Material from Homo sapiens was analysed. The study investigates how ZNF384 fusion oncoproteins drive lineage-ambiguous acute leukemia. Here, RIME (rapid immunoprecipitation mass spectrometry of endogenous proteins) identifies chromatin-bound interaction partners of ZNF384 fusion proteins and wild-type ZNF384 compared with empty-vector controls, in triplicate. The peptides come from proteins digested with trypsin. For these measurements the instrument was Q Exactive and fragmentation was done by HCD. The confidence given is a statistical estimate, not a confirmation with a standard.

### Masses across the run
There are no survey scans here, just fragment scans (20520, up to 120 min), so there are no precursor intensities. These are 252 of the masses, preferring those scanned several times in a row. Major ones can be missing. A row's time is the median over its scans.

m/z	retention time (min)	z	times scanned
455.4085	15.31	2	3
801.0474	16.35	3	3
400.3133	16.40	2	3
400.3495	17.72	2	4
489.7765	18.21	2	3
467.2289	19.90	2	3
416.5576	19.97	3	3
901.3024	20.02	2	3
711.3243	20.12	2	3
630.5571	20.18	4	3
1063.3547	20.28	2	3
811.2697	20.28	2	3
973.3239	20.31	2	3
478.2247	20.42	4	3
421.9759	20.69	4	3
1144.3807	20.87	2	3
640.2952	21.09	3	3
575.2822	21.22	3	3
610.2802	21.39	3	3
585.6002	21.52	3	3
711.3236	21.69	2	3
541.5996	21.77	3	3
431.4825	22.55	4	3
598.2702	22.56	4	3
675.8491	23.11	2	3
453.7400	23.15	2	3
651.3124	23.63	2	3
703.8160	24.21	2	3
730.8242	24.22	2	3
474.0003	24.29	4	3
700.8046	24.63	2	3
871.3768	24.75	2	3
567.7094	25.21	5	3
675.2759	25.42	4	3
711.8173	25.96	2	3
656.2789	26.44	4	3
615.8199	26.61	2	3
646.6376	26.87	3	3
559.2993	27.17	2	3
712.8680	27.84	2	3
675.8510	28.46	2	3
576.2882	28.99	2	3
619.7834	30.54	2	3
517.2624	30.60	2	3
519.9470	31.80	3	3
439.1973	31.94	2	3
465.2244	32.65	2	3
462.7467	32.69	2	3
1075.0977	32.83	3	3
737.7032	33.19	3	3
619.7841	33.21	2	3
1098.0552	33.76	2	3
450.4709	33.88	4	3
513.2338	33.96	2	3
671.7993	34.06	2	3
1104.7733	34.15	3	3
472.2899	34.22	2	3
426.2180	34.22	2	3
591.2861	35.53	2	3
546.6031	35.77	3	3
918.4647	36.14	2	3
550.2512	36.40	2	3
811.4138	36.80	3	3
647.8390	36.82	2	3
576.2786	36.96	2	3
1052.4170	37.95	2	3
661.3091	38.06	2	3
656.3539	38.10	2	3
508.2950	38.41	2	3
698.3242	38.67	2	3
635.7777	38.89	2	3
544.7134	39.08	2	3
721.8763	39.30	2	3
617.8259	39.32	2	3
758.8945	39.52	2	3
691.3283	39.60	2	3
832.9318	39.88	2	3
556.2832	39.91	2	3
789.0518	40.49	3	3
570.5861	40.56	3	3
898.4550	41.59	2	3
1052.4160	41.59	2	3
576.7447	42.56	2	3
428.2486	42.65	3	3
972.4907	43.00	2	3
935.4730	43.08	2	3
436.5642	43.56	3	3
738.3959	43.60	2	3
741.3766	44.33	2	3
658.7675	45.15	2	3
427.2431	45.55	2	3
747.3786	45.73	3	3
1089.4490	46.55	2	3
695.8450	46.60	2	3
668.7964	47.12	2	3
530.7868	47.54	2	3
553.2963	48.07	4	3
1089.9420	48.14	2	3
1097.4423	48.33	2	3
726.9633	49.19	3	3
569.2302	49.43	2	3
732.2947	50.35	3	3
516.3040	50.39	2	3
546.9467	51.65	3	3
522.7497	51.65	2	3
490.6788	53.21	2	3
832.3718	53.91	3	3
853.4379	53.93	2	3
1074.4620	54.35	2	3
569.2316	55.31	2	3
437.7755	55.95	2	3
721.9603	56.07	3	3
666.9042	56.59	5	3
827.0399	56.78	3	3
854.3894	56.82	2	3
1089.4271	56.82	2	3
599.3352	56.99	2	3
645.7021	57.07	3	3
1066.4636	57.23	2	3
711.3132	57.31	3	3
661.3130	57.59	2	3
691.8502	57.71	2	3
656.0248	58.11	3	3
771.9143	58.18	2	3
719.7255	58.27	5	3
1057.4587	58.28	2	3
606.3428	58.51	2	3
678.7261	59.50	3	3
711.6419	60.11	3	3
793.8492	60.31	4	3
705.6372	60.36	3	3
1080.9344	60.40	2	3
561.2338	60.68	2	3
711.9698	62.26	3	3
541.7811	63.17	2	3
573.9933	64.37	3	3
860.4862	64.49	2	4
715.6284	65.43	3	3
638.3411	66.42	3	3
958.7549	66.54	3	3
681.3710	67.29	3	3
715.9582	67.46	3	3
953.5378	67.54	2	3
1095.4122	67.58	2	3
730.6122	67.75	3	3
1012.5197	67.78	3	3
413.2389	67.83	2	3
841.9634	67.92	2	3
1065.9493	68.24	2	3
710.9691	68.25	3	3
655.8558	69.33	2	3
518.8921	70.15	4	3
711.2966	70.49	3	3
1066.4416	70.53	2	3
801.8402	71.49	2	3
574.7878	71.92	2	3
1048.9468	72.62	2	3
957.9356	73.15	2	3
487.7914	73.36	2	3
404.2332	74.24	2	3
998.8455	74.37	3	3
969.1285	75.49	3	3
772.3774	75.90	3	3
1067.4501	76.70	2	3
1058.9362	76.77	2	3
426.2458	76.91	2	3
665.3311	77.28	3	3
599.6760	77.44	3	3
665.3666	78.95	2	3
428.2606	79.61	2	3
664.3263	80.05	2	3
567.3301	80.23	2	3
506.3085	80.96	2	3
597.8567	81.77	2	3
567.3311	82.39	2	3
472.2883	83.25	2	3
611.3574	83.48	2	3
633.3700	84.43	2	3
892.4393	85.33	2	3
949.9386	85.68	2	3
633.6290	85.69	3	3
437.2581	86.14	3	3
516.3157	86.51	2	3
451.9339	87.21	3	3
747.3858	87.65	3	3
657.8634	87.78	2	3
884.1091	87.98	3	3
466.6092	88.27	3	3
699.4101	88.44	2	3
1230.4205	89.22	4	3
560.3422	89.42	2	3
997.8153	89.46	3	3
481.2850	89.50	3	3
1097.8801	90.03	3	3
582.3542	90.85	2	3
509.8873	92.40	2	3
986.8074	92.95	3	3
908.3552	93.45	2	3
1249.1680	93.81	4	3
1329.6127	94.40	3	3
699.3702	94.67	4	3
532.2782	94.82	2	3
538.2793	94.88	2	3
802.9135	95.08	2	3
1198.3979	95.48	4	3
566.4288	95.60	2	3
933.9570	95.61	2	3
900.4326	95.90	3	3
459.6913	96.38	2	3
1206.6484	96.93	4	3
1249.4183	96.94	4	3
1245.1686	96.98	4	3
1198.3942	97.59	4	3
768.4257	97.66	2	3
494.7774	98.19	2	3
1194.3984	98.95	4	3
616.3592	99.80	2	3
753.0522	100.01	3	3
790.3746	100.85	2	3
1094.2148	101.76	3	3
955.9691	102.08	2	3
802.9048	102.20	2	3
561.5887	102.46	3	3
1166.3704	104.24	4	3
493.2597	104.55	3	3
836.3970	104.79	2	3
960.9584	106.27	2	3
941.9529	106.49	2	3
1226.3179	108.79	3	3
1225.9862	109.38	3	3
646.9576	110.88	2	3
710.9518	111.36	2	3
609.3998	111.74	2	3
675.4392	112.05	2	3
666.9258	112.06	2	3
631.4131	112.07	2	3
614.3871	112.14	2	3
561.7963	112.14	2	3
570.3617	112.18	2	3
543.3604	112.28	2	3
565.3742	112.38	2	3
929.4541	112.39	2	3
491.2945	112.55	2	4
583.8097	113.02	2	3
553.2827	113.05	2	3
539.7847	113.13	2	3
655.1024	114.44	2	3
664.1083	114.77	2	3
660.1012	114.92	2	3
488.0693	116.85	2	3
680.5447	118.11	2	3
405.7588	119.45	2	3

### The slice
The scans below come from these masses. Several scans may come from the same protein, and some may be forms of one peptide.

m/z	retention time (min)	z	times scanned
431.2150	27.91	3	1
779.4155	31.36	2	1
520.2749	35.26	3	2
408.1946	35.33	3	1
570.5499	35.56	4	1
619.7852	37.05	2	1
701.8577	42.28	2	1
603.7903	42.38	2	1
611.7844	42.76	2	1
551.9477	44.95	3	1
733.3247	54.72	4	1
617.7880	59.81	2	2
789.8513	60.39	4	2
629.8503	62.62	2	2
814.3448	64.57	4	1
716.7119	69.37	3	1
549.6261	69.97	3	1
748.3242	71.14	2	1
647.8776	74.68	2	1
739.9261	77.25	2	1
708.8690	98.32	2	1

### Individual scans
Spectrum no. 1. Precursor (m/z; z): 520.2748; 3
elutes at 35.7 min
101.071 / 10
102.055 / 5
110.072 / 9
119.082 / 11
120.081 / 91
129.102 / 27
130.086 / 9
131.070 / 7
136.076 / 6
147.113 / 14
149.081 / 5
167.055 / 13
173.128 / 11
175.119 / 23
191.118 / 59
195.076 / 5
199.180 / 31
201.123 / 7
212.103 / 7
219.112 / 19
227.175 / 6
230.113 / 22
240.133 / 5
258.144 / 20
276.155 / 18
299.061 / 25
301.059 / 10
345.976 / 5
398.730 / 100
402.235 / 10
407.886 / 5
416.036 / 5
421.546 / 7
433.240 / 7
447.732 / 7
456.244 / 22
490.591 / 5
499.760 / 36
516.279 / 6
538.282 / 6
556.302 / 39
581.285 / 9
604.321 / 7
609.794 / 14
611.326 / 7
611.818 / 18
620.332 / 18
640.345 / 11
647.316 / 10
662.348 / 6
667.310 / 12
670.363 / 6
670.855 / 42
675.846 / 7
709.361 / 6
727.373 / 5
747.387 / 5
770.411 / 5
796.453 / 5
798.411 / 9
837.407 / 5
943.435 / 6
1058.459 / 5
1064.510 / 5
ID: AFTQLSN(+0.98)LQSHRR - secure
From: Zinc finger protein 384 (ZNF384, Q8TF68)
Matched peaks:
175.12 y(1) +R
796.45 y(6)
398.73 y(6)^2
456.24 y(7)^2 +N(+0.98)
499.76 y(8)^2 +S
556.30 y(9)^2 +L
620.33 y(10)^2 +Q
670.86 y(11)^2 +T
219.11 b(2) +AF
538.28 y(4)-NH3
447.73 y(7)-NH3^2
611.33 y(10)-H2O^2
611.82 y(10)-NH3^2
662.35 y(11)-NH3^2
191.12 a(2)
173.13 internal LS-CO
201.12 internal LS
212.10 internal TQ-H2O
230.11 internal TQ
101.07 immonium Q
110.07 immonium H
120.08 immonium F

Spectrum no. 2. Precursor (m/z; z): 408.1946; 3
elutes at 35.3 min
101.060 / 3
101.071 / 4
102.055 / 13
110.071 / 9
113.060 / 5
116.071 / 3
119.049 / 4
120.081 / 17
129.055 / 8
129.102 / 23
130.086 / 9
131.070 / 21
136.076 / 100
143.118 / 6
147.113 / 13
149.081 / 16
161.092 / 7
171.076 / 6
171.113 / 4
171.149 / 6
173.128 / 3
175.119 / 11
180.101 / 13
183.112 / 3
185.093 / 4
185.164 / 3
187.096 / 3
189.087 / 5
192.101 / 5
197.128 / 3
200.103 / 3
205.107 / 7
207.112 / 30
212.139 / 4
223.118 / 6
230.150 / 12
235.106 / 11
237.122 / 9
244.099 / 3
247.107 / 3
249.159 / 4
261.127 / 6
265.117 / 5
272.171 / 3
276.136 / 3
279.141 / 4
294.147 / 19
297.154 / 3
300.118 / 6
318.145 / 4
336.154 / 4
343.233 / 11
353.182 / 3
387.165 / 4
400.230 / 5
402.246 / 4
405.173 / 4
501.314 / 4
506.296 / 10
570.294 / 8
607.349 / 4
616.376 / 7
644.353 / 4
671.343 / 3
ID: AYTSETYLM(+15.99)K - secure
From: Zinc finger protein 384 (ZNF384, Q8TF68) (or a close relative)
Matched peaks:
147.11 y(1) +K
294.15 y(2) +M(+15.99)
570.29 y(4) +YL
671.34 y(5) +T
235.11 b(2) +AY
336.15 b(3) +T
129.10 y(1)-H2O
130.09 y(1)-NH3
230.15 y(2)-CH4SO
276.14 y(2)-H2O
343.23 y(3)-CH4SO
506.30 y(4)-CH4SO
318.15 b(3)-H2O
405.17 b(4)-H2O
207.11 a(2)
102.06 immonium E
136.08 immonium Y

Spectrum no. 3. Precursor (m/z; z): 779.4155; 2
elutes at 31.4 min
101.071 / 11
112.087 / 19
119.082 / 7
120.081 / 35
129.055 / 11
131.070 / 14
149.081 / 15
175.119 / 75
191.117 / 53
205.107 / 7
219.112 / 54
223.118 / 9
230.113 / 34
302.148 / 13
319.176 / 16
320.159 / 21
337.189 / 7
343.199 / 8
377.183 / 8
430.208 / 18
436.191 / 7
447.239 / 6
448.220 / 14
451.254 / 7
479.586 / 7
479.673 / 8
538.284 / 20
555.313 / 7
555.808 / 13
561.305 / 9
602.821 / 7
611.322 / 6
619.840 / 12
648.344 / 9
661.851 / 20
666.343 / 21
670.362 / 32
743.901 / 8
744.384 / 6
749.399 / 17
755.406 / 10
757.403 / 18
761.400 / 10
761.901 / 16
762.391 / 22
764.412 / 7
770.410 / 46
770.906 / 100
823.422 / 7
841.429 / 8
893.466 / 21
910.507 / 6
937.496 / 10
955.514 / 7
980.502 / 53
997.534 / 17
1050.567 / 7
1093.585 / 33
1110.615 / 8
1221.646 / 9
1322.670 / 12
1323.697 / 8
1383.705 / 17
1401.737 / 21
Relative to scan 1, this peptide measures about 0.99 Da lighter. Shared peaks include that scan's b(2) and y(1). Moved by the same mass, divided by the ion's charge: that scan's y(9)^2 to 555.81, y(10)^2 to 619.84, y(11)^2 to 670.36.
ID: AFTQLSNLQSHRR - secure
From: Zinc finger protein 384 (ZNF384, Q8TF68)
Matched peaks:
175.12 y(1) +R
555.31 y(4) +SHR
910.51 y(7) +NLQ
997.53 y(8) +S
1110.62 y(9) +L
555.81 y(9)^2
619.84 y(10)^2 +Q
670.36 y(11)^2 +T
743.90 y(12)^2 +F
219.11 b(2) +AF
320.16 b(3) +T
448.22 b(4) +Q
561.31 b(5) +L
648.34 b(6) +S
762.39 b(7) +N
1383.71 b(12)
451.25 y(3)-NH3
538.28 y(4)-NH3
666.34 y(5)-NH3
893.47 y(7)-NH3
447.24 y(7)-NH3^2
980.50 y(8)-NH3
1093.59 y(9)-NH3
1221.65 y(10)-NH3
611.32 y(10)-NH3^2
1322.67 y(11)-NH3
661.85 y(11)-NH3^2
302.15 b(3)-H2O
430.21 b(4)-H2O
191.12 a(2)
770.41 parent-H2O^2
770.91 parent-NH3^2
230.11 internal TQ
343.20 internal TQL
377.18 internal FTQ
101.07 immonium Q
112.09 immonium R-NH3
120.08 immonium F

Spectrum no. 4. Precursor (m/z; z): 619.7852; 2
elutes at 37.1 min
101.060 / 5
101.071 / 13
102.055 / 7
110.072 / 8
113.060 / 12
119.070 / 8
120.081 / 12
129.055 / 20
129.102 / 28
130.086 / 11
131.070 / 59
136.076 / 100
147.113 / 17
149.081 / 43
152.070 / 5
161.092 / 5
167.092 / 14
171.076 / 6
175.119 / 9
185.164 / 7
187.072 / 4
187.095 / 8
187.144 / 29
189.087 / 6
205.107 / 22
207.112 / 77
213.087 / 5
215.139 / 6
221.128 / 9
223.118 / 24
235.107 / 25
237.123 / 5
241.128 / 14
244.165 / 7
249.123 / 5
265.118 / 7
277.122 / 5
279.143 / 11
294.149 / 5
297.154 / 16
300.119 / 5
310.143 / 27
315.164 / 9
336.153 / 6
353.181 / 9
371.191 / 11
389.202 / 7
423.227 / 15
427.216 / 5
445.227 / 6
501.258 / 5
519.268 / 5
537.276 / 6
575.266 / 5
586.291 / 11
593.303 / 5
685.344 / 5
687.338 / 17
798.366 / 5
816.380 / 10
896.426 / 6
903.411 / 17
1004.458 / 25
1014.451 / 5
Relative to scan 2, this peptide measures about 15.99 Da heavier. Shared peaks include scan 2's b(2), b(3) and y(1). Moved by the same mass: that scan's y(2) to 310.14, y(4) to 586.29, y(5) to 687.34.
ID: AYTSETYLM(+31.99)K - probable
From: Zinc finger protein 384 (ZNF384, Q8TF68) (or a close relative)
Matched peaks:
147.11 y(1) +K
310.14 y(2) +M(+31.99)
423.23 y(3) +L
586.29 y(4) +Y
687.34 y(5) +T
816.38 y(6) +E
903.41 y(7) +S
1004.46 y(8) +T
235.11 b(2) +AY
336.15 b(3) +T
129.10 y(1)-H2O
130.09 y(1)-NH3
798.37 y(6)-H2O
207.11 a(2)
161.09 internal TS-CO
171.08 internal TS-H2O
189.09 internal TS
237.12 internal YT-CO
265.12 internal YT
277.12 internal LM(+31.99)
102.06 immonium E
136.08 immonium Y

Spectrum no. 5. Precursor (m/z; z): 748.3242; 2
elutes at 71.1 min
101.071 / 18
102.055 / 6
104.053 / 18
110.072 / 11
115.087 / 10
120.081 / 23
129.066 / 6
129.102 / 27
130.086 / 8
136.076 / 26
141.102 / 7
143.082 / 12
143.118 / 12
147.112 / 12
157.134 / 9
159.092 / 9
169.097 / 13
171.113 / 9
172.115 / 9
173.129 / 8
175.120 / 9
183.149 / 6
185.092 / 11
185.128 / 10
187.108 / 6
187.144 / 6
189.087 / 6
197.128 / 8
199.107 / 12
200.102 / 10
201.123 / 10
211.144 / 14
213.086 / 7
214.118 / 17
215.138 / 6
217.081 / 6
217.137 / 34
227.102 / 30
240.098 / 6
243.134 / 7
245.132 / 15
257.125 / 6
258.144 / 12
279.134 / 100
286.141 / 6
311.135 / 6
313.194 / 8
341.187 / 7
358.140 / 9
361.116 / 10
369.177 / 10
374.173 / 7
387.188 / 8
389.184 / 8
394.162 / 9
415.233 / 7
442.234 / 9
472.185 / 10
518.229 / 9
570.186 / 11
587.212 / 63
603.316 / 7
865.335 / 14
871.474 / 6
ID: MLESGLPEMNDPY - secure
From: Zinc finger protein 384 (ZNF384, Q8TF68)
Matched peaks:
279.13 y(2) +PY
394.16 y(3) +D
865.34 y(7)
245.13 b(2) +ML
374.17 b(3) +E
518.23 b(5) +SG
217.14 a(2)
258.14 internal SGL
358.14 internal PEM
361.12 internal MND
387.19 internal LESG
472.19 internal PEMN
587.21 internal PEMND
102.06 immonium E
104.05 immonium M
136.08 immonium Y

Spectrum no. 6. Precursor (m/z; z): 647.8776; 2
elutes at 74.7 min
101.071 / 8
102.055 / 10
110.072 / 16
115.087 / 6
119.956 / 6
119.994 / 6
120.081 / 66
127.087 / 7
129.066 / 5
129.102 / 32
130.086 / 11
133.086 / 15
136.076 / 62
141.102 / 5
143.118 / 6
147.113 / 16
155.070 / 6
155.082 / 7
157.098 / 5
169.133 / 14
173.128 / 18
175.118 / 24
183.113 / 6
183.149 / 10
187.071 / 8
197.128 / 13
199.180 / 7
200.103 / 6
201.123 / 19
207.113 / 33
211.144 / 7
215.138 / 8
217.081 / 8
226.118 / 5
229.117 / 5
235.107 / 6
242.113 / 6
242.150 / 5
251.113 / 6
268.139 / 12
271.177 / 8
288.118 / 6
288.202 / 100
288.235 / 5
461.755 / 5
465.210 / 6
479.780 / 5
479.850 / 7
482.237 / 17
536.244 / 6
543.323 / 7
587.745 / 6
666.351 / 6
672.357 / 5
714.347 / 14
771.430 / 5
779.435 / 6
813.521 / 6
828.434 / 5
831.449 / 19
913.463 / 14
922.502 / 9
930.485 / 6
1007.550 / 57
ID: (-17.03)-QRVDALLLDLR - secure
From: Mediator of RNA polymerase II transcription subunit 6 (MED6, O75586)
Matched peaks:
175.12 y(1) +R
288.20 y(2) +L
813.52 y(7)
268.14 b(2) +(-17.03)-QR
482.24 b(4) +VD
666.35 b(6) +AL
779.44 b(7) +L
1007.55 b(9) +LD
271.18 y(2)-NH3
251.11 b(2)-NH3
465.21 b(4)-NH3
536.24 b(5)-NH3
101.07 immonium Q

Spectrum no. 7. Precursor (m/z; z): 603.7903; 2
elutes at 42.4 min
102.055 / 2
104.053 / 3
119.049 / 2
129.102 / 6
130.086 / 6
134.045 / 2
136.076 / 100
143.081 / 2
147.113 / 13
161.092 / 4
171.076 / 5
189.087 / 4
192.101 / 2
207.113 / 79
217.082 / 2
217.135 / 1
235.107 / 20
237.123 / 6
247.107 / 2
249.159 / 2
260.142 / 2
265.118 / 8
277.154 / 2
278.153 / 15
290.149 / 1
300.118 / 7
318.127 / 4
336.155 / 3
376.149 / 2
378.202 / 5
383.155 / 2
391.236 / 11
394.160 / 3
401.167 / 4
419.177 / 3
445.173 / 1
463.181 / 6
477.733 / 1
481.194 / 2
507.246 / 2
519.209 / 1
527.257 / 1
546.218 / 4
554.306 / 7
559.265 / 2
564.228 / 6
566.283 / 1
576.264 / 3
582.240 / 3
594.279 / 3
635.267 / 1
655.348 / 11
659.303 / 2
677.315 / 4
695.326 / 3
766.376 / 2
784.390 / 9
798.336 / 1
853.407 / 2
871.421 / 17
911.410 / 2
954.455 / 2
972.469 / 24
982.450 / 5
Relative to scan 2, this peptide measures about 16.00 Da lighter. The peaks in common include scan 2's b(2), b(3) and y(1). Moved by the same mass: scan 2's y(2) to 278.15, y(5) to 655.35.
ID: AYTSETYLMK - secure
From: Zinc finger protein 384 (ZNF384, Q8TF68) (or a close relative)
Matched peaks:
147.11 y(1) +K
278.15 y(2) +M
391.24 y(3) +L
655.35 y(5) +TY
784.39 y(6) +E
871.42 y(7) +S
972.47 y(8) +T
235.11 b(2) +AY
336.16 b(3) +T
129.10 y(1)-H2O
130.09 y(1)-NH3
260.14 y(2)-H2O
766.38 y(6)-H2O
853.41 y(7)-H2O
954.46 y(8)-H2O
477.73 y(8)-H2O^2
559.27 y(9)-H2O^2
635.27 b(6)-H2O
798.34 b(7)-H2O
911.41 b(8)-H2O
207.11 a(2)
161.09 internal TS-CO
171.08 internal TS-H2O
189.09 internal TS
217.08 internal SE
237.12 internal YT-CO
247.11 internal YT-H2O
249.16 internal YL-CO
265.12 internal YT
277.15 internal YL
300.12 internal TSE-H2O
318.13 internal TSE
376.15 internal ETY-H2O
378.20 internal TYL
394.16 internal ETY
419.18 internal TSET
481.19 internal YTSE
507.25 internal ETYL
102.06 immonium E
104.05 immonium M
136.08 immonium Y

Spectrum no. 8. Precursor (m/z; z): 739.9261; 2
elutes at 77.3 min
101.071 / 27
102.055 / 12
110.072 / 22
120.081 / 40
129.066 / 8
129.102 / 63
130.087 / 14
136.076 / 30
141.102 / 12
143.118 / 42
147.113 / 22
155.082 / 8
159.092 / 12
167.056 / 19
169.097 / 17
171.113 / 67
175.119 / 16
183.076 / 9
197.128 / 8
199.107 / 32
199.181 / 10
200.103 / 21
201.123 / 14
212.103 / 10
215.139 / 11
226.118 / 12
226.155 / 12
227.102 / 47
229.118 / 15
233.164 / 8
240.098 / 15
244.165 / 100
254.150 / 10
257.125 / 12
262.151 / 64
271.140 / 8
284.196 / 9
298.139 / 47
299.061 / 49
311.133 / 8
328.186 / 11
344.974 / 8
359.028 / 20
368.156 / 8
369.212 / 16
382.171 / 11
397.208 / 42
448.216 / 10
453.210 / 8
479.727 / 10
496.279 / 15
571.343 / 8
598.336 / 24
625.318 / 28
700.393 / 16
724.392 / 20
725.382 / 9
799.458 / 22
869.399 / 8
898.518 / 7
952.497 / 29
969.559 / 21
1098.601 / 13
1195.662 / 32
ID: AVIPEAVVEVLDPK - secure
From: Protein arginine N-methyltransferase 3 (PRMT3, O60678)
Matched peaks:
147.11 y(1) +K
244.17 y(2) +P
571.34 y(5) +VLD
700.39 y(6) +E
799.46 y(7) +V
898.52 y(8) +V
969.56 y(9) +A
1098.60 y(10) +E
1195.66 y(11) +P
598.34 y(11)^2
171.11 b(2) +AV
284.20 b(3) +I
129.10 y(1)-H2O
130.09 y(1)-NH3
226.16 y(2)-H2O
143.12 a(2)
298.14 internal PEA
328.19 internal VVE
397.21 internal PEAV
496.28 internal PEAVV
625.32 internal PEAVVE
102.06 immonium E

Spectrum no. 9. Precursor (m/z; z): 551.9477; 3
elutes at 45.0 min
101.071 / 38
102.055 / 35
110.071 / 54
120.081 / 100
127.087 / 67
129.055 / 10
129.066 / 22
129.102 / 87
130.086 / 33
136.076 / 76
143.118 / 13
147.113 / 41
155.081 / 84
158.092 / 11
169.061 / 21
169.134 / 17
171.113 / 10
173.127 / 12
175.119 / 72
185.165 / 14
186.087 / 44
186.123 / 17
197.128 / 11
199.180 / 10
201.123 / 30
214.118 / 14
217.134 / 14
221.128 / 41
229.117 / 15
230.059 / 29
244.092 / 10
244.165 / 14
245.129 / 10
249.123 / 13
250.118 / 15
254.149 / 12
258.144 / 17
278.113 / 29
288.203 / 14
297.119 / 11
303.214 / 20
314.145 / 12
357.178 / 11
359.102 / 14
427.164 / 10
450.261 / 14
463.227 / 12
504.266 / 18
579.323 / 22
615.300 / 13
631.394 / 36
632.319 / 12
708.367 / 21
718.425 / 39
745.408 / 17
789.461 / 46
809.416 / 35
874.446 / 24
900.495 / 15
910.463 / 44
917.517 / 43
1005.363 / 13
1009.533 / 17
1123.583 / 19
ID: GPVNYNVTTEFEKR - secure
From: GPALPP motifs-containing protein 1 (GPALPP1, Q8IXQ4)
Matched peaks:
175.12 y(1) +R
303.21 y(2) +K
579.32 y(4) +FE
708.37 y(5) +E
809.42 y(6) +T
910.46 y(7) +T
1009.53 y(8) +V
1123.58 y(9) +N
155.08 b(2) +GP
254.15 b(3) +V
158.09 y(1)-NH3
127.09 a(2)
102.06 immonium E
120.08 immonium F
136.08 immonium Y

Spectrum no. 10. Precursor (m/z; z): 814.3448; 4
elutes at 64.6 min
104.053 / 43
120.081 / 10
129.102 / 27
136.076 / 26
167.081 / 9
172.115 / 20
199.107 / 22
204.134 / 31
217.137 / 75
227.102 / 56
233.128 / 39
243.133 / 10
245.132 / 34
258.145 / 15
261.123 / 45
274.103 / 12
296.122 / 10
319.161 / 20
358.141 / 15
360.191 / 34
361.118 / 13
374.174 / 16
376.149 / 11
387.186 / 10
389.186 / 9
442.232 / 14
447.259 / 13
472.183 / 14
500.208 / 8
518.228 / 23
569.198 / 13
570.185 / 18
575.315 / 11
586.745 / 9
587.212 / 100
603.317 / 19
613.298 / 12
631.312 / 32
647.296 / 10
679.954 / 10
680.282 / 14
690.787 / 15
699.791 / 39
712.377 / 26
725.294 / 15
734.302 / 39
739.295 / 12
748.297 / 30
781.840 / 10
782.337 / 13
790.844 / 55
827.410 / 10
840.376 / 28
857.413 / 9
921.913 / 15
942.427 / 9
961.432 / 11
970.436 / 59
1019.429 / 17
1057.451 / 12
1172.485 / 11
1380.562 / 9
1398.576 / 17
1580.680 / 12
Relative to scan 5, the neutral mass is about 1758.72 Da heavier. The peaks in common include scan 5's b(2), b(3) and b(5).
ID: MLESGLPEMNDPYVLS(+79.97)PEDDDDHQKDGK - secure
From: Zinc finger protein 384 (ZNF384, Q8TF68)
Matched peaks:
204.13 y(2) +GK
319.16 y(3) +D
447.26 y(4) +K
575.32 y(5) +Q
712.38 y(6) +H
827.41 y(7) +D
942.43 y(8) +D
1057.45 y(9) +D
1172.49 y(10) +D
586.75 y(10)^2
1398.58 y(12) +PE
699.79 y(12)^2
1019.43 y(17)^2
679.95 y(17)^3
245.13 b(2) +ML
374.17 b(3) +E
518.23 b(5) +SG
631.31 b(6) +L
857.41 b(8) +PE
129.10 y(1)-H2O
1380.56 y(12)-H2O
690.79 y(12)-H2O^2
734.30 y(13)-H3PO4^2
1580.68 y(14)-H3PO4
790.84 y(14)-H3PO4^2
840.38 y(15)-H3PO4^2
921.91 y(16)-H3PO4^2
613.30 b(6)-H2O
970.44 b(9)-H2O
217.14 a(2)
603.32 a(6)
199.11 internal PE-CO
227.10 internal PE
233.13 internal PY-CO
243.13 internal LE
258.15 internal SGL
261.12 internal PY
274.10 internal ESG
358.14 internal PEM
360.19 internal PYV
361.12 internal MND
376.15 internal DPY
387.19 internal LESG
472.18 internal PEMN
587.21 internal PEMND
104.05 immonium M
136.08 immonium Y

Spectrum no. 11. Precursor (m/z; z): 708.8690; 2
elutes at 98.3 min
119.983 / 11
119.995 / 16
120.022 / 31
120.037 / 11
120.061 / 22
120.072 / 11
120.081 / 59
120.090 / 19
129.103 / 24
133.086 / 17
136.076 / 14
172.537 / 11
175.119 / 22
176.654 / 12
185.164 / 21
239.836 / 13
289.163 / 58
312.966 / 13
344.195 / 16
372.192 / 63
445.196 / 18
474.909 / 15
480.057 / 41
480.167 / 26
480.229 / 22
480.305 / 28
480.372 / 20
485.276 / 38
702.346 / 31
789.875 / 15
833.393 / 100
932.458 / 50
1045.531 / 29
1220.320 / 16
ID: (-17.03)-QFILVMNALDNR - secure
From: SUMO-activating enzyme subunit 2 (UBA2, Q9UBT2)
Matched peaks:
175.12 y(1) +R
289.16 y(2) +N
702.35 y(6)
833.39 y(7) +M
932.46 y(8) +V
1045.53 y(9) +L
372.19 b(3) +(-17.03)-QFI
485.28 b(4) +L
344.20 a(3)
120.08 immonium F

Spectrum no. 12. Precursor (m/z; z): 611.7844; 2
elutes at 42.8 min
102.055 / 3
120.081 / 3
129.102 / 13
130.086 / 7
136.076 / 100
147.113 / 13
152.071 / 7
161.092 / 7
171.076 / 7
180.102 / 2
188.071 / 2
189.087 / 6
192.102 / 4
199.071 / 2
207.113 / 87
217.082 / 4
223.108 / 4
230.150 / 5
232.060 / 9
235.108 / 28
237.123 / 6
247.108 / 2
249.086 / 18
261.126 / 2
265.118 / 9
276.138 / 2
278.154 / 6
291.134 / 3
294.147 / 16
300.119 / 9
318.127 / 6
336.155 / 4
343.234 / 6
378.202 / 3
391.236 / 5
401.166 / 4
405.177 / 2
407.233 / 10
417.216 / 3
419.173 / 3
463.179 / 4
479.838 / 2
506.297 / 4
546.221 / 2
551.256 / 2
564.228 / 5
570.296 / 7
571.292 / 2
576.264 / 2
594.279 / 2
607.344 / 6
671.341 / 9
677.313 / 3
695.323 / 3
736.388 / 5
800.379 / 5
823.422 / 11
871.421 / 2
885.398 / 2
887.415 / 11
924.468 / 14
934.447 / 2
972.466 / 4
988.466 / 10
Same neutral mass as scan 2, in a different charge state, but 7 min later. Recurring here: that scan's b(2), b(3), y(1), y(2), y(4) and y(5).
ID: AYTSETYLM(+15.99)K - secure
From: Zinc finger protein 384 (ZNF384, Q8TF68) (or a close relative)
Matched peaks:
147.11 y(1) +K
294.15 y(2) +M(+15.99)
407.23 y(3) +L
570.30 y(4) +Y
671.34 y(5) +T
800.38 y(6) +E
887.42 y(7) +S
988.47 y(8) +T
576.26 y(9)^2 +Y
235.11 b(2) +AY
336.16 b(3) +T
129.10 y(1)-H2O
130.09 y(1)-NH3
230.15 y(2)-CH4SO
276.14 y(2)-H2O
343.23 y(3)-CH4SO
506.30 y(4)-CH4SO
607.34 y(5)-CH4SO
736.39 y(6)-CH4SO
823.42 y(7)-CH4SO
924.47 y(8)-CH4SO
405.18 b(4)-H2O
207.11 a(2)
161.09 internal TS-CO
171.08 internal TS-H2O
189.09 internal TS
199.07 internal SE-H2O
217.08 internal SE
237.12 internal YT-CO
247.11 internal YT-H2O
261.13 internal LM(+15.99)
265.12 internal YT
300.12 internal TSE-H2O
318.13 internal TSE
378.20 internal TYL
102.06 immonium E
136.08 immonium Y

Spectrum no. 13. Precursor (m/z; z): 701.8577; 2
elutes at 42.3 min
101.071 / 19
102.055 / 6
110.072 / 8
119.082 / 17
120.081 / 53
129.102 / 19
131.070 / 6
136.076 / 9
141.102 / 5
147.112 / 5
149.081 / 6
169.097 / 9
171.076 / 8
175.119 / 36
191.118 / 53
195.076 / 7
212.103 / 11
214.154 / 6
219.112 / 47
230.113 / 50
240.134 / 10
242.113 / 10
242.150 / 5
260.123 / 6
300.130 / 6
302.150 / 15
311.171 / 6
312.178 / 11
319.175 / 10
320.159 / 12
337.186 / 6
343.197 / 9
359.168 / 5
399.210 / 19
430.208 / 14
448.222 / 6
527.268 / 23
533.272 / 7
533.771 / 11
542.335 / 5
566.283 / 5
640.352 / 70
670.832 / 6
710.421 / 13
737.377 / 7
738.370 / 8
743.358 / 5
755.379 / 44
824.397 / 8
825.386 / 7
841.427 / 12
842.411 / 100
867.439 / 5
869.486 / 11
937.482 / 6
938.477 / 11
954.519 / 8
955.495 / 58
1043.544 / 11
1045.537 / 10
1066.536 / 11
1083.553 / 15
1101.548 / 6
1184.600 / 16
Relative to scan 1, the neutral mass is about 156.10 Da lighter. Recurring here: that scan's b(2) and y(1). Shifted by that mass: that scan's y(6) to 640.35 (y(5) here).
ID: AFTQLSN(+0.98)LQSHR - secure
From: Zinc finger protein 384 (ZNF384, Q8TF68)
Matched peaks:
175.12 y(1) +R
312.18 y(2) +H
399.21 y(3) +S
527.27 y(4) +Q
640.35 y(5) +L
755.38 y(6) +N(+0.98)
842.41 y(7) +S
955.50 y(8) +L
1083.55 y(9) +Q
1184.60 y(10) +T
219.11 b(2) +AF
320.16 b(3) +T
448.22 b(4) +Q
824.40 y(7)-H2O
825.39 y(7)-NH3
937.48 y(8)-H2O
938.48 y(8)-NH3
1066.54 y(9)-NH3
533.27 y(9)-H2O^2
533.77 y(9)-NH3^2
302.15 b(3)-H2O
430.21 b(4)-H2O
191.12 a(2)
212.10 internal TQ-H2O
214.15 internal QL-CO
230.11 internal TQ
242.15 internal QL
343.20 internal TQL
101.07 immonium Q
110.07 immonium H
120.08 immonium F

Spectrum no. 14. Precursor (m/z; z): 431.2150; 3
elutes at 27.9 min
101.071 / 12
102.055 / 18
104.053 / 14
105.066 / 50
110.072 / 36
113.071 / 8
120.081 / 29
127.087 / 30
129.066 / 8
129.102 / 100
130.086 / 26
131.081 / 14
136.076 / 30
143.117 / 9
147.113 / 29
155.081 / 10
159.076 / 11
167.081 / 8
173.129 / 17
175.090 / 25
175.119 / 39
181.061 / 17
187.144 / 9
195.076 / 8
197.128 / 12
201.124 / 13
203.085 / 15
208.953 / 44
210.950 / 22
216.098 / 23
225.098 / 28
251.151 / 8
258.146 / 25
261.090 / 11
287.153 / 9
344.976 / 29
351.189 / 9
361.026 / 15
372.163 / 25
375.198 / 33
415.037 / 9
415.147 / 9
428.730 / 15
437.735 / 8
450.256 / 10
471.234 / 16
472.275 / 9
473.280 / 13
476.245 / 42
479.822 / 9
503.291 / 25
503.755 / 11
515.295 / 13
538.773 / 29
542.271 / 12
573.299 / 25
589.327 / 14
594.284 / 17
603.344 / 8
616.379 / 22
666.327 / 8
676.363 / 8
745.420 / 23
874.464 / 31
ID: SQAMEELKAER - secure
From: RNA polymerase-associated protein RTF1 homolog (RTF1, Q92541)
Matched peaks:
175.12 y(1) +R
375.20 y(3) +AE
503.29 y(4) +K
616.38 y(5) +L
745.42 y(6) +E
874.46 y(7) +E
437.74 y(7)^2
538.77 y(9)^2 +AM
216.10 b(2) +SQ
428.73 y(7)-H2O^2
594.28 y(10)-NH3^2
101.07 immonium Q
102.06 immonium E
104.05 immonium M

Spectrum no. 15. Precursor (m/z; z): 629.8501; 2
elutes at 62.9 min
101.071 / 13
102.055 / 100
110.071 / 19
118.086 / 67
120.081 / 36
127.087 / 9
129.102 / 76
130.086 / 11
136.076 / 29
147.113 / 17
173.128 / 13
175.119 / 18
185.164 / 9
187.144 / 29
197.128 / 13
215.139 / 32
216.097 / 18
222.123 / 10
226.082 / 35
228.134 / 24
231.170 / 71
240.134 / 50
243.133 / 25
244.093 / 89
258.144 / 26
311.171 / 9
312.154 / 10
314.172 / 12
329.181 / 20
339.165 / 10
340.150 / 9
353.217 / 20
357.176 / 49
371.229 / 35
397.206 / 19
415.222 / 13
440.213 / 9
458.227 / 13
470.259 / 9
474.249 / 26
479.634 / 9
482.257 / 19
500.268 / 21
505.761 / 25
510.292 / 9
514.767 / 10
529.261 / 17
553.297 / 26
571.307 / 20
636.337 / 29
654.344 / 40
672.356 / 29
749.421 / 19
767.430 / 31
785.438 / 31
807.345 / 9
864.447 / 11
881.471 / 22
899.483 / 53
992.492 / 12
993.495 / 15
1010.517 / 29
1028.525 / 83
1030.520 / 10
ID: EKLEATINELV - secure
From: Thioredoxin (TXN, P10599)
Matched peaks:
118.09 y(1) +V
231.17 y(2) +L
258.14 b(2) +EK
371.23 b(3) +L
500.27 b(4) +E
571.31 b(5) +A
672.36 b(6) +T
785.44 b(7) +I
899.48 b(8) +N
1028.53 b(9) +E
514.77 b(9)^2
240.13 b(2)-H2O
353.22 b(3)-H2O
482.26 b(4)-H2O
553.30 b(5)-H2O
654.34 b(6)-H2O
767.43 b(7)-H2O
881.47 b(8)-H2O
1010.52 b(9)-H2O
505.76 b(9)-H2O^2
102.06 a(1)
187.14 internal TI-CO
197.13 internal TI-H2O
215.14 internal TI
216.10 internal NE-CO
226.08 internal NE-H2O
228.13 internal IN
243.13 internal LE
244.09 internal NE
311.17 internal TIN-H2O
314.17 internal LEA
329.18 internal TIN
339.17 internal INE-H2O
357.18 internal INE
415.22 internal LEAT
458.23 internal TINE
470.26 internal INEL

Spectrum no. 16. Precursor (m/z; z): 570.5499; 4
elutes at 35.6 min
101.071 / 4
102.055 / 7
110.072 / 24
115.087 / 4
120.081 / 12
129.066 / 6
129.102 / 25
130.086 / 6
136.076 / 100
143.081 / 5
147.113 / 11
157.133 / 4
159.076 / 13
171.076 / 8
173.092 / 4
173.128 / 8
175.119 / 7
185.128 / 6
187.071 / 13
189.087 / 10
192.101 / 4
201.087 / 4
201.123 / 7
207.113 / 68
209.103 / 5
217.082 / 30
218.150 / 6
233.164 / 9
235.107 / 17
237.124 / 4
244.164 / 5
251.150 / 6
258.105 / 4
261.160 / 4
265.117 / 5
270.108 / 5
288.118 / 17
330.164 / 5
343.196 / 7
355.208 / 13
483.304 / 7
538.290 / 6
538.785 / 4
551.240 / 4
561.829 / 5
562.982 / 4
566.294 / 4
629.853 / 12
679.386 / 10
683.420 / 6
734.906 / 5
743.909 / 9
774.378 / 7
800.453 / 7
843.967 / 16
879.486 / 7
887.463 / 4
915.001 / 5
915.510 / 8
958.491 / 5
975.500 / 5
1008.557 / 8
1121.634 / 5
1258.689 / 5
ID: AYTDAASLEVHLSTHTVKHAK - secure
From: Zinc finger protein 384 (ZNF384, Q8TF68)
Matched peaks:
147.11 y(1) +K
218.15 y(2) +A
355.21 y(3) +H
483.30 y(4) +K
683.42 y(6) +TV
1008.56 y(9) +STH
1121.63 y(10) +L
1258.69 y(11) +H
629.85 y(11)^2
679.39 y(12)^2 +V
743.91 y(13)^2 +E
800.45 y(14)^2 +L
843.97 y(15)^2 +S
562.98 y(15)^3
879.49 y(16)^2 +A
915.00 y(17)^2 +A
235.11 b(2) +AY
129.10 y(1)-H2O
130.09 y(1)-NH3
201.12 y(2)-NH3
734.91 y(13)-H2O^2
207.11 a(2)
566.29 parent-NH3^4
115.09 internal AA-CO
143.08 internal AA
159.08 internal AS
171.08 internal ST-H2O
187.07 internal DA
189.09 internal ST
209.10 internal HA
217.08 internal TD
237.12 internal YT-CO
251.15 internal HL
265.12 internal YT
270.11 internal TDA-H2O
288.12 internal TDA
330.16 internal SLE
343.20 internal AASL
102.06 immonium E
110.07 immonium H
136.08 immonium Y
915.51 y(17)^2 M+1

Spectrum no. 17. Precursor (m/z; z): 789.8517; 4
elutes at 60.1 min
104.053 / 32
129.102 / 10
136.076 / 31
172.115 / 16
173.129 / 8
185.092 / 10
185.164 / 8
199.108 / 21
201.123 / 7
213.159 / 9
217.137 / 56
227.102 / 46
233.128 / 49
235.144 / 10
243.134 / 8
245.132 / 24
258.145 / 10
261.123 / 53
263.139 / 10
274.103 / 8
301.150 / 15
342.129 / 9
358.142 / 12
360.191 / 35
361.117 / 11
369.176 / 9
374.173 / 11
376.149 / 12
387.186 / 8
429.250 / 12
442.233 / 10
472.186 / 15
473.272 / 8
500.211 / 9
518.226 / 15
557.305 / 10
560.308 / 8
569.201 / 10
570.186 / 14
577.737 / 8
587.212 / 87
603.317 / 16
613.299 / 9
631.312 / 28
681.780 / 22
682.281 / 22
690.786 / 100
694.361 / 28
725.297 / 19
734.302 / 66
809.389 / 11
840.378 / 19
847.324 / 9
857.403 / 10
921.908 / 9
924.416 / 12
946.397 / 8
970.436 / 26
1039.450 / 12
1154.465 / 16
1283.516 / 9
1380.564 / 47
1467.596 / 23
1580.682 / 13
Relative to scan 10, this peptide measures about 97.97 Da lighter. Shared peaks include that scan's b(2), b(3), b(5), b(6) and b(8). Moved by the same mass, divided by the ion's charge: that scan's y(17)^2 to 970.44.
ID: MLESGLPEMNDPYVLSPEDDDDHQKD(-18.01)GK - probable
From: Zinc finger protein 384 (ZNF384, Q8TF68)
Matched peaks:
301.15 y(3) +D(-18.01)GK
557.31 y(5) +QK
694.36 y(6) +H
809.39 y(7) +D
924.42 y(8) +D
1039.45 y(9) +D
1154.47 y(10) +D
577.74 y(10)^2
1283.52 y(11) +E
1380.56 y(12) +P
690.79 y(12)^2
1467.60 y(13) +S
734.30 y(13)^2
1580.68 y(14) +L
840.38 y(15)^2 +V
921.91 y(16)^2 +Y
970.44 y(17)^2 +P
245.13 b(2) +ML
374.17 b(3) +E
518.23 b(5) +SG
631.31 b(6) +L
857.40 b(8) +PE
129.10 y(1)-H2O
681.78 y(12)-H2O^2
725.30 y(13)-H2O^2
613.30 b(6)-H2O
217.14 a(2)
603.32 a(6)
173.13 internal LS-CO
185.09 internal SP
185.16 internal VL-CO
199.11 internal PE-CO
201.12 internal LS
213.16 internal VL
227.10 internal PE
233.13 internal PY-CO
235.14 internal YV-CO
243.13 internal LE
258.15 internal SGL
261.12 internal PY
263.14 internal YV
274.10 internal ESG
342.13 internal PED
358.14 internal PEM
360.19 internal PYV
361.12 internal MND
376.15 internal DPY
387.19 internal LESG
472.19 internal PEMN
473.27 internal PYVL
560.31 internal PYVLS
587.21 internal PEMND
104.05 immonium M
136.08 immonium Y
682.28 y(12)-H2O^2 M+1

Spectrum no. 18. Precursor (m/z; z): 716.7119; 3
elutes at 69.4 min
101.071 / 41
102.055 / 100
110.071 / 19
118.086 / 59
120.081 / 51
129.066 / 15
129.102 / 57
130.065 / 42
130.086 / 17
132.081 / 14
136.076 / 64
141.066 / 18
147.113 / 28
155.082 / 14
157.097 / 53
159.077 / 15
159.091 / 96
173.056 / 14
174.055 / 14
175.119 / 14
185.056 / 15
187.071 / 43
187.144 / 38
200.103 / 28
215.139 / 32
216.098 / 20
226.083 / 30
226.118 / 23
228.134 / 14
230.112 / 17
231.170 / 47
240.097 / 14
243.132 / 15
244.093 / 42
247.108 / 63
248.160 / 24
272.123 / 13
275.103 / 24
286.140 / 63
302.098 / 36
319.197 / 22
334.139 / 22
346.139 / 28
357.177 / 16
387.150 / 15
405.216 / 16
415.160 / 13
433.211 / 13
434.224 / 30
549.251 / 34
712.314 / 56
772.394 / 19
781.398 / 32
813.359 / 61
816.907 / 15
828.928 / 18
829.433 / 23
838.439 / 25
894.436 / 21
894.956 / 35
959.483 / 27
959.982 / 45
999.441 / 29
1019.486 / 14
Compared with scan 15, this peptide measures about 889.43 Da heavier. Shared peaks include that scan's y(1) and y(2). Moved by the same mass, divided by the ion's charge: that scan's b(9)^2 to 959.48 (b(18)^2 here).
ID: VGEFSGANKEKLEATINELV - probable
From: Thioredoxin (TXN, P10599)
Matched peaks:
118.09 y(1) +V
231.17 y(2) +L
157.10 b(2) +VG
286.14 b(3) +E
433.21 b(4) +F
1019.49 b(10)
781.40 b(15)^2
894.96 b(17)^2 +IN
959.48 b(18)^2 +E
772.39 b(15)-H2O^2
828.93 b(16)-H2O^2
829.43 b(16)-NH3^2
129.10 a(2)
405.22 a(4)
216.10 internal SGA
334.14 internal GEF
357.18 internal INE
102.06 immonium E
120.08 immonium F
959.98 b(18)^2 M+1

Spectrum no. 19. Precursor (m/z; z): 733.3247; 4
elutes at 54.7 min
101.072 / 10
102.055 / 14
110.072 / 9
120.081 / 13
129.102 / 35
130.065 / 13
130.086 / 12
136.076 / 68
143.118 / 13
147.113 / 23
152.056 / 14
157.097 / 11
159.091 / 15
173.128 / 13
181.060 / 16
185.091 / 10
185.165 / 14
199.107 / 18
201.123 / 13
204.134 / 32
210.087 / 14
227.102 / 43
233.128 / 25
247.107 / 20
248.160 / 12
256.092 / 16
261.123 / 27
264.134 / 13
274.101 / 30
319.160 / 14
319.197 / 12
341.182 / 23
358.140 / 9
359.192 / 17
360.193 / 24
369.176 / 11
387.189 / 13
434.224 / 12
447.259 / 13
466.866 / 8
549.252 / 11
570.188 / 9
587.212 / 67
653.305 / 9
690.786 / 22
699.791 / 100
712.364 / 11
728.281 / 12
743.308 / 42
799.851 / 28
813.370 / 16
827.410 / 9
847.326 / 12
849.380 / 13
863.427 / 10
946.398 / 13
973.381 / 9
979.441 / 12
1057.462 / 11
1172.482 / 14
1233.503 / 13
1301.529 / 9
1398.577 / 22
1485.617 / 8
Compared with scan 10, this peptide measures about 324.08 Da lighter. Shared peaks include that scan's y(3), y(4), y(6), y(7), y(9), y(10), y(12) and y(12)^2.
ID: ESGLPEMNDPYVLSPEDDDDHQKDGK - secure
From: Zinc finger protein 384 (ZNF384, Q8TF68)
Matched peaks:
147.11 y(1) +K
204.13 y(2) +G
319.16 y(3) +D
447.26 y(4) +K
712.36 y(6) +HQ
827.41 y(7) +D
1057.46 y(9) +DD
1172.48 y(10) +D
1301.53 y(11) +E
1398.58 y(12) +P
699.79 y(12)^2
466.87 y(12)^3
1485.62 y(13) +S
743.31 y(13)^2
799.85 y(14)^2 +L
849.38 y(15)^2 +V
979.44 y(17)^2 +PY
653.31 y(17)^3
274.10 b(3) +ESG
387.19 b(4) +L
973.38 b(9)
1233.50 b(11) +PY
129.10 y(1)-H2O
130.09 y(1)-NH3
690.79 y(12)-H2O^2
256.09 b(3)-H2O
369.18 b(4)-H2O
102.06 a(1)
359.19 a(4)
157.10 internal SP-CO
173.13 internal LS-CO
185.09 internal SP
199.11 internal PE-CO
201.12 internal LS
227.10 internal PE
233.13 internal PY-CO
261.12 internal PY
358.14 internal PEM
360.19 internal PYV
587.21 internal PEMND
101.07 immonium Q
110.07 immonium H
136.08 immonium Y

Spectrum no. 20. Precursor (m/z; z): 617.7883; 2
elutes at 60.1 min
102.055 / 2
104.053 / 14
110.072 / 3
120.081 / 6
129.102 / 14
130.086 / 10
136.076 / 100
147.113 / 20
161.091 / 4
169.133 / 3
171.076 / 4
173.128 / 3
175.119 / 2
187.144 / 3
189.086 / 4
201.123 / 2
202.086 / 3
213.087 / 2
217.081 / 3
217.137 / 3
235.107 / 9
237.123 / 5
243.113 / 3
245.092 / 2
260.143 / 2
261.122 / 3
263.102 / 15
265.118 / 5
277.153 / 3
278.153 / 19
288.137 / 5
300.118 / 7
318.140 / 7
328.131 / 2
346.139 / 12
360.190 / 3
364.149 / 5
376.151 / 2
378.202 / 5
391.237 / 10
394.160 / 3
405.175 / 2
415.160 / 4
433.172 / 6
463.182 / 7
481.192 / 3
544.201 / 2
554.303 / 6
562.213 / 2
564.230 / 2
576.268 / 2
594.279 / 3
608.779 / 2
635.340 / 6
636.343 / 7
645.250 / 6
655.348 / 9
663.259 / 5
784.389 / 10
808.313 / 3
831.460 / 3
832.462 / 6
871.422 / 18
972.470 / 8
Compared with scan 7, the neutral mass is about 28.00 Da heavier. The peaks in common include that scan's y(1), y(2), y(3), y(5), y(6), y(7) and y(8). Shifted by that mass: scan 7's b(2) to 263.10, b(3) to 364.15.
ID: (+27.99)-AYTSETYLMK - probable
From: Zinc finger protein 384 (ZNF384, Q8TF68) (or a close relative)
Matched peaks:
147.11 y(1) +K
278.15 y(2) +M
391.24 y(3) +L
554.30 y(4) +Y
655.35 y(5) +T
784.39 y(6) +E
871.42 y(7) +S
972.47 y(8) +T
263.10 b(2) +(+27.99)-AY
364.15 b(3) +T
129.10 y(1)-H2O
130.09 y(1)-NH3
260.14 y(2)-H2O
245.09 b(2)-H2O
346.14 b(3)-H2O
433.17 b(4)-H2O
562.21 b(5)-H2O
663.26 b(6)-H2O
235.11 a(2)
608.78 parent-H2O^2
161.09 internal TS-CO
171.08 internal TS-H2O
189.09 internal TS
217.08 internal SE
237.12 internal YT-CO
265.12 internal YT
277.15 internal YL
360.19 internal TYL-H2O
376.15 internal ETY-H2O
378.20 internal TYL
394.16 internal ETY
481.19 internal YTSE
102.06 immonium E
104.05 immonium M
136.08 immonium Y

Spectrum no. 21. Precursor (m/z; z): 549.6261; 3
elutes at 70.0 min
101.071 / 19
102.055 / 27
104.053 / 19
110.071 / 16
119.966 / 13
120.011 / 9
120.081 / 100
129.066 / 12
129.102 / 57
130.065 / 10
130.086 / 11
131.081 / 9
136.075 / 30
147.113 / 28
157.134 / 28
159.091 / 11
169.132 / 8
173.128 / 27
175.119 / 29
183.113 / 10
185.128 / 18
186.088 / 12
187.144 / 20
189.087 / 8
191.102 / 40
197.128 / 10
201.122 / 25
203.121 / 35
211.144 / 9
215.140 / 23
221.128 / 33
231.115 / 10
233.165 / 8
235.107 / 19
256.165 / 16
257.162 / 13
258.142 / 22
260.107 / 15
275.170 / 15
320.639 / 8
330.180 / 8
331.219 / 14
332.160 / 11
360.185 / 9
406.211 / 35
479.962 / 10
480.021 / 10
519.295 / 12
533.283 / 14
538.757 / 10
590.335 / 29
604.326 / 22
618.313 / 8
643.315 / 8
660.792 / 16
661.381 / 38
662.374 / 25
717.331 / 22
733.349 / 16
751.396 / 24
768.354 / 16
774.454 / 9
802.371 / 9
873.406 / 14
ID: MVGQLSEGAIAAIMQK - secure
From: Replication protein A 70 kDa DNA-binding subunit (RPA1, P27694)
Matched peaks:
147.11 y(1) +K
275.17 y(2) +Q
406.21 y(3) +M
519.30 y(4) +I
590.34 y(5) +A
774.45 y(7) +IA
231.12 b(2) +MV
802.37 b(8)
873.41 b(9) +A
129.10 y(1)-H2O
130.09 y(1)-NH3
257.16 y(2)-H2O
258.14 y(2)-NH3
203.12 a(2)
256.17 internal AIA
101.07 immonium Q
102.06 immonium E
104.05 immonium M

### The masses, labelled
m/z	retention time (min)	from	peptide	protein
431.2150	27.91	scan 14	SQAMEELKAER	RTF1
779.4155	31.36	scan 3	AFTQLSNLQSHRR	ZNF384
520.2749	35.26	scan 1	AFTQLSN(+0.98)LQSHRR	ZNF384
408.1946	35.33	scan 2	AYTSETYLM(+15.99)K	ZNF384 (or a close relative)
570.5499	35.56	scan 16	AYTDAASLEVHLSTHTVKHAK	ZNF384
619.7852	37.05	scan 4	AYTSETYLM(+31.99)K	ZNF384 (or a close relative)
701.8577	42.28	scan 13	AFTQLSN(+0.98)LQSHR	ZNF384
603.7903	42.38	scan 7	AYTSETYLMK	ZNF384 (or a close relative)
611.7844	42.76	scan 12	AYTSETYLM(+15.99)K	ZNF384 (or a close relative)
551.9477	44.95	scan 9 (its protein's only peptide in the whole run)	GPVNYNVTTEFEKR	GPALPP1 (rests on one peptide)
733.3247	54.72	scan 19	ESGLPEMNDPYVLSPEDDDDHQKDGK	ZNF384
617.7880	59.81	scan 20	(+27.99)-AYTSETYLMK	ZNF384 (or a close relative)
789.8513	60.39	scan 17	MLESGLPEMNDPYVLSPEDDDDHQKD(-18.01)GK	ZNF384
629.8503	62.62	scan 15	EKLEATINELV	TXN
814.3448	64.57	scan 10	MLESGLPEMNDPYVLS(+79.97)PEDDDDHQKDGK	ZNF384
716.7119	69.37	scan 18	VGEFSGANKEKLEATINELV	TXN
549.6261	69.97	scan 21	MVGQLSEGAIAAIMQK	RPA1
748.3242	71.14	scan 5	MLESGLPEMNDPY	ZNF384
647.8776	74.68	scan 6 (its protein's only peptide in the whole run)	(-17.03)-QRVDALLLDLR	MED6 (rests on one peptide)
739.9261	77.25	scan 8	AVIPEAVVEVLDPK	PRMT3
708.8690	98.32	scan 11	(-17.03)-QFILVMNALDNR	UBA2

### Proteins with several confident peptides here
- Scans 1, 2, 3, 4, 5, 7, 10, 12, 13, 16, 17, 19 and 20: 7 peptides of Zinc finger protein 384 (ZNF384, Q8TF68). These scans cover residues 199-226, 383-395, 411-431 and 441-450 of its 577 residues. 1 of the peptides could also come from a close relative.
- Scans 15 and 18: 2 peptides of Thioredoxin (TXN, P10599). These scans cover residues 86-105 of its 105 residues.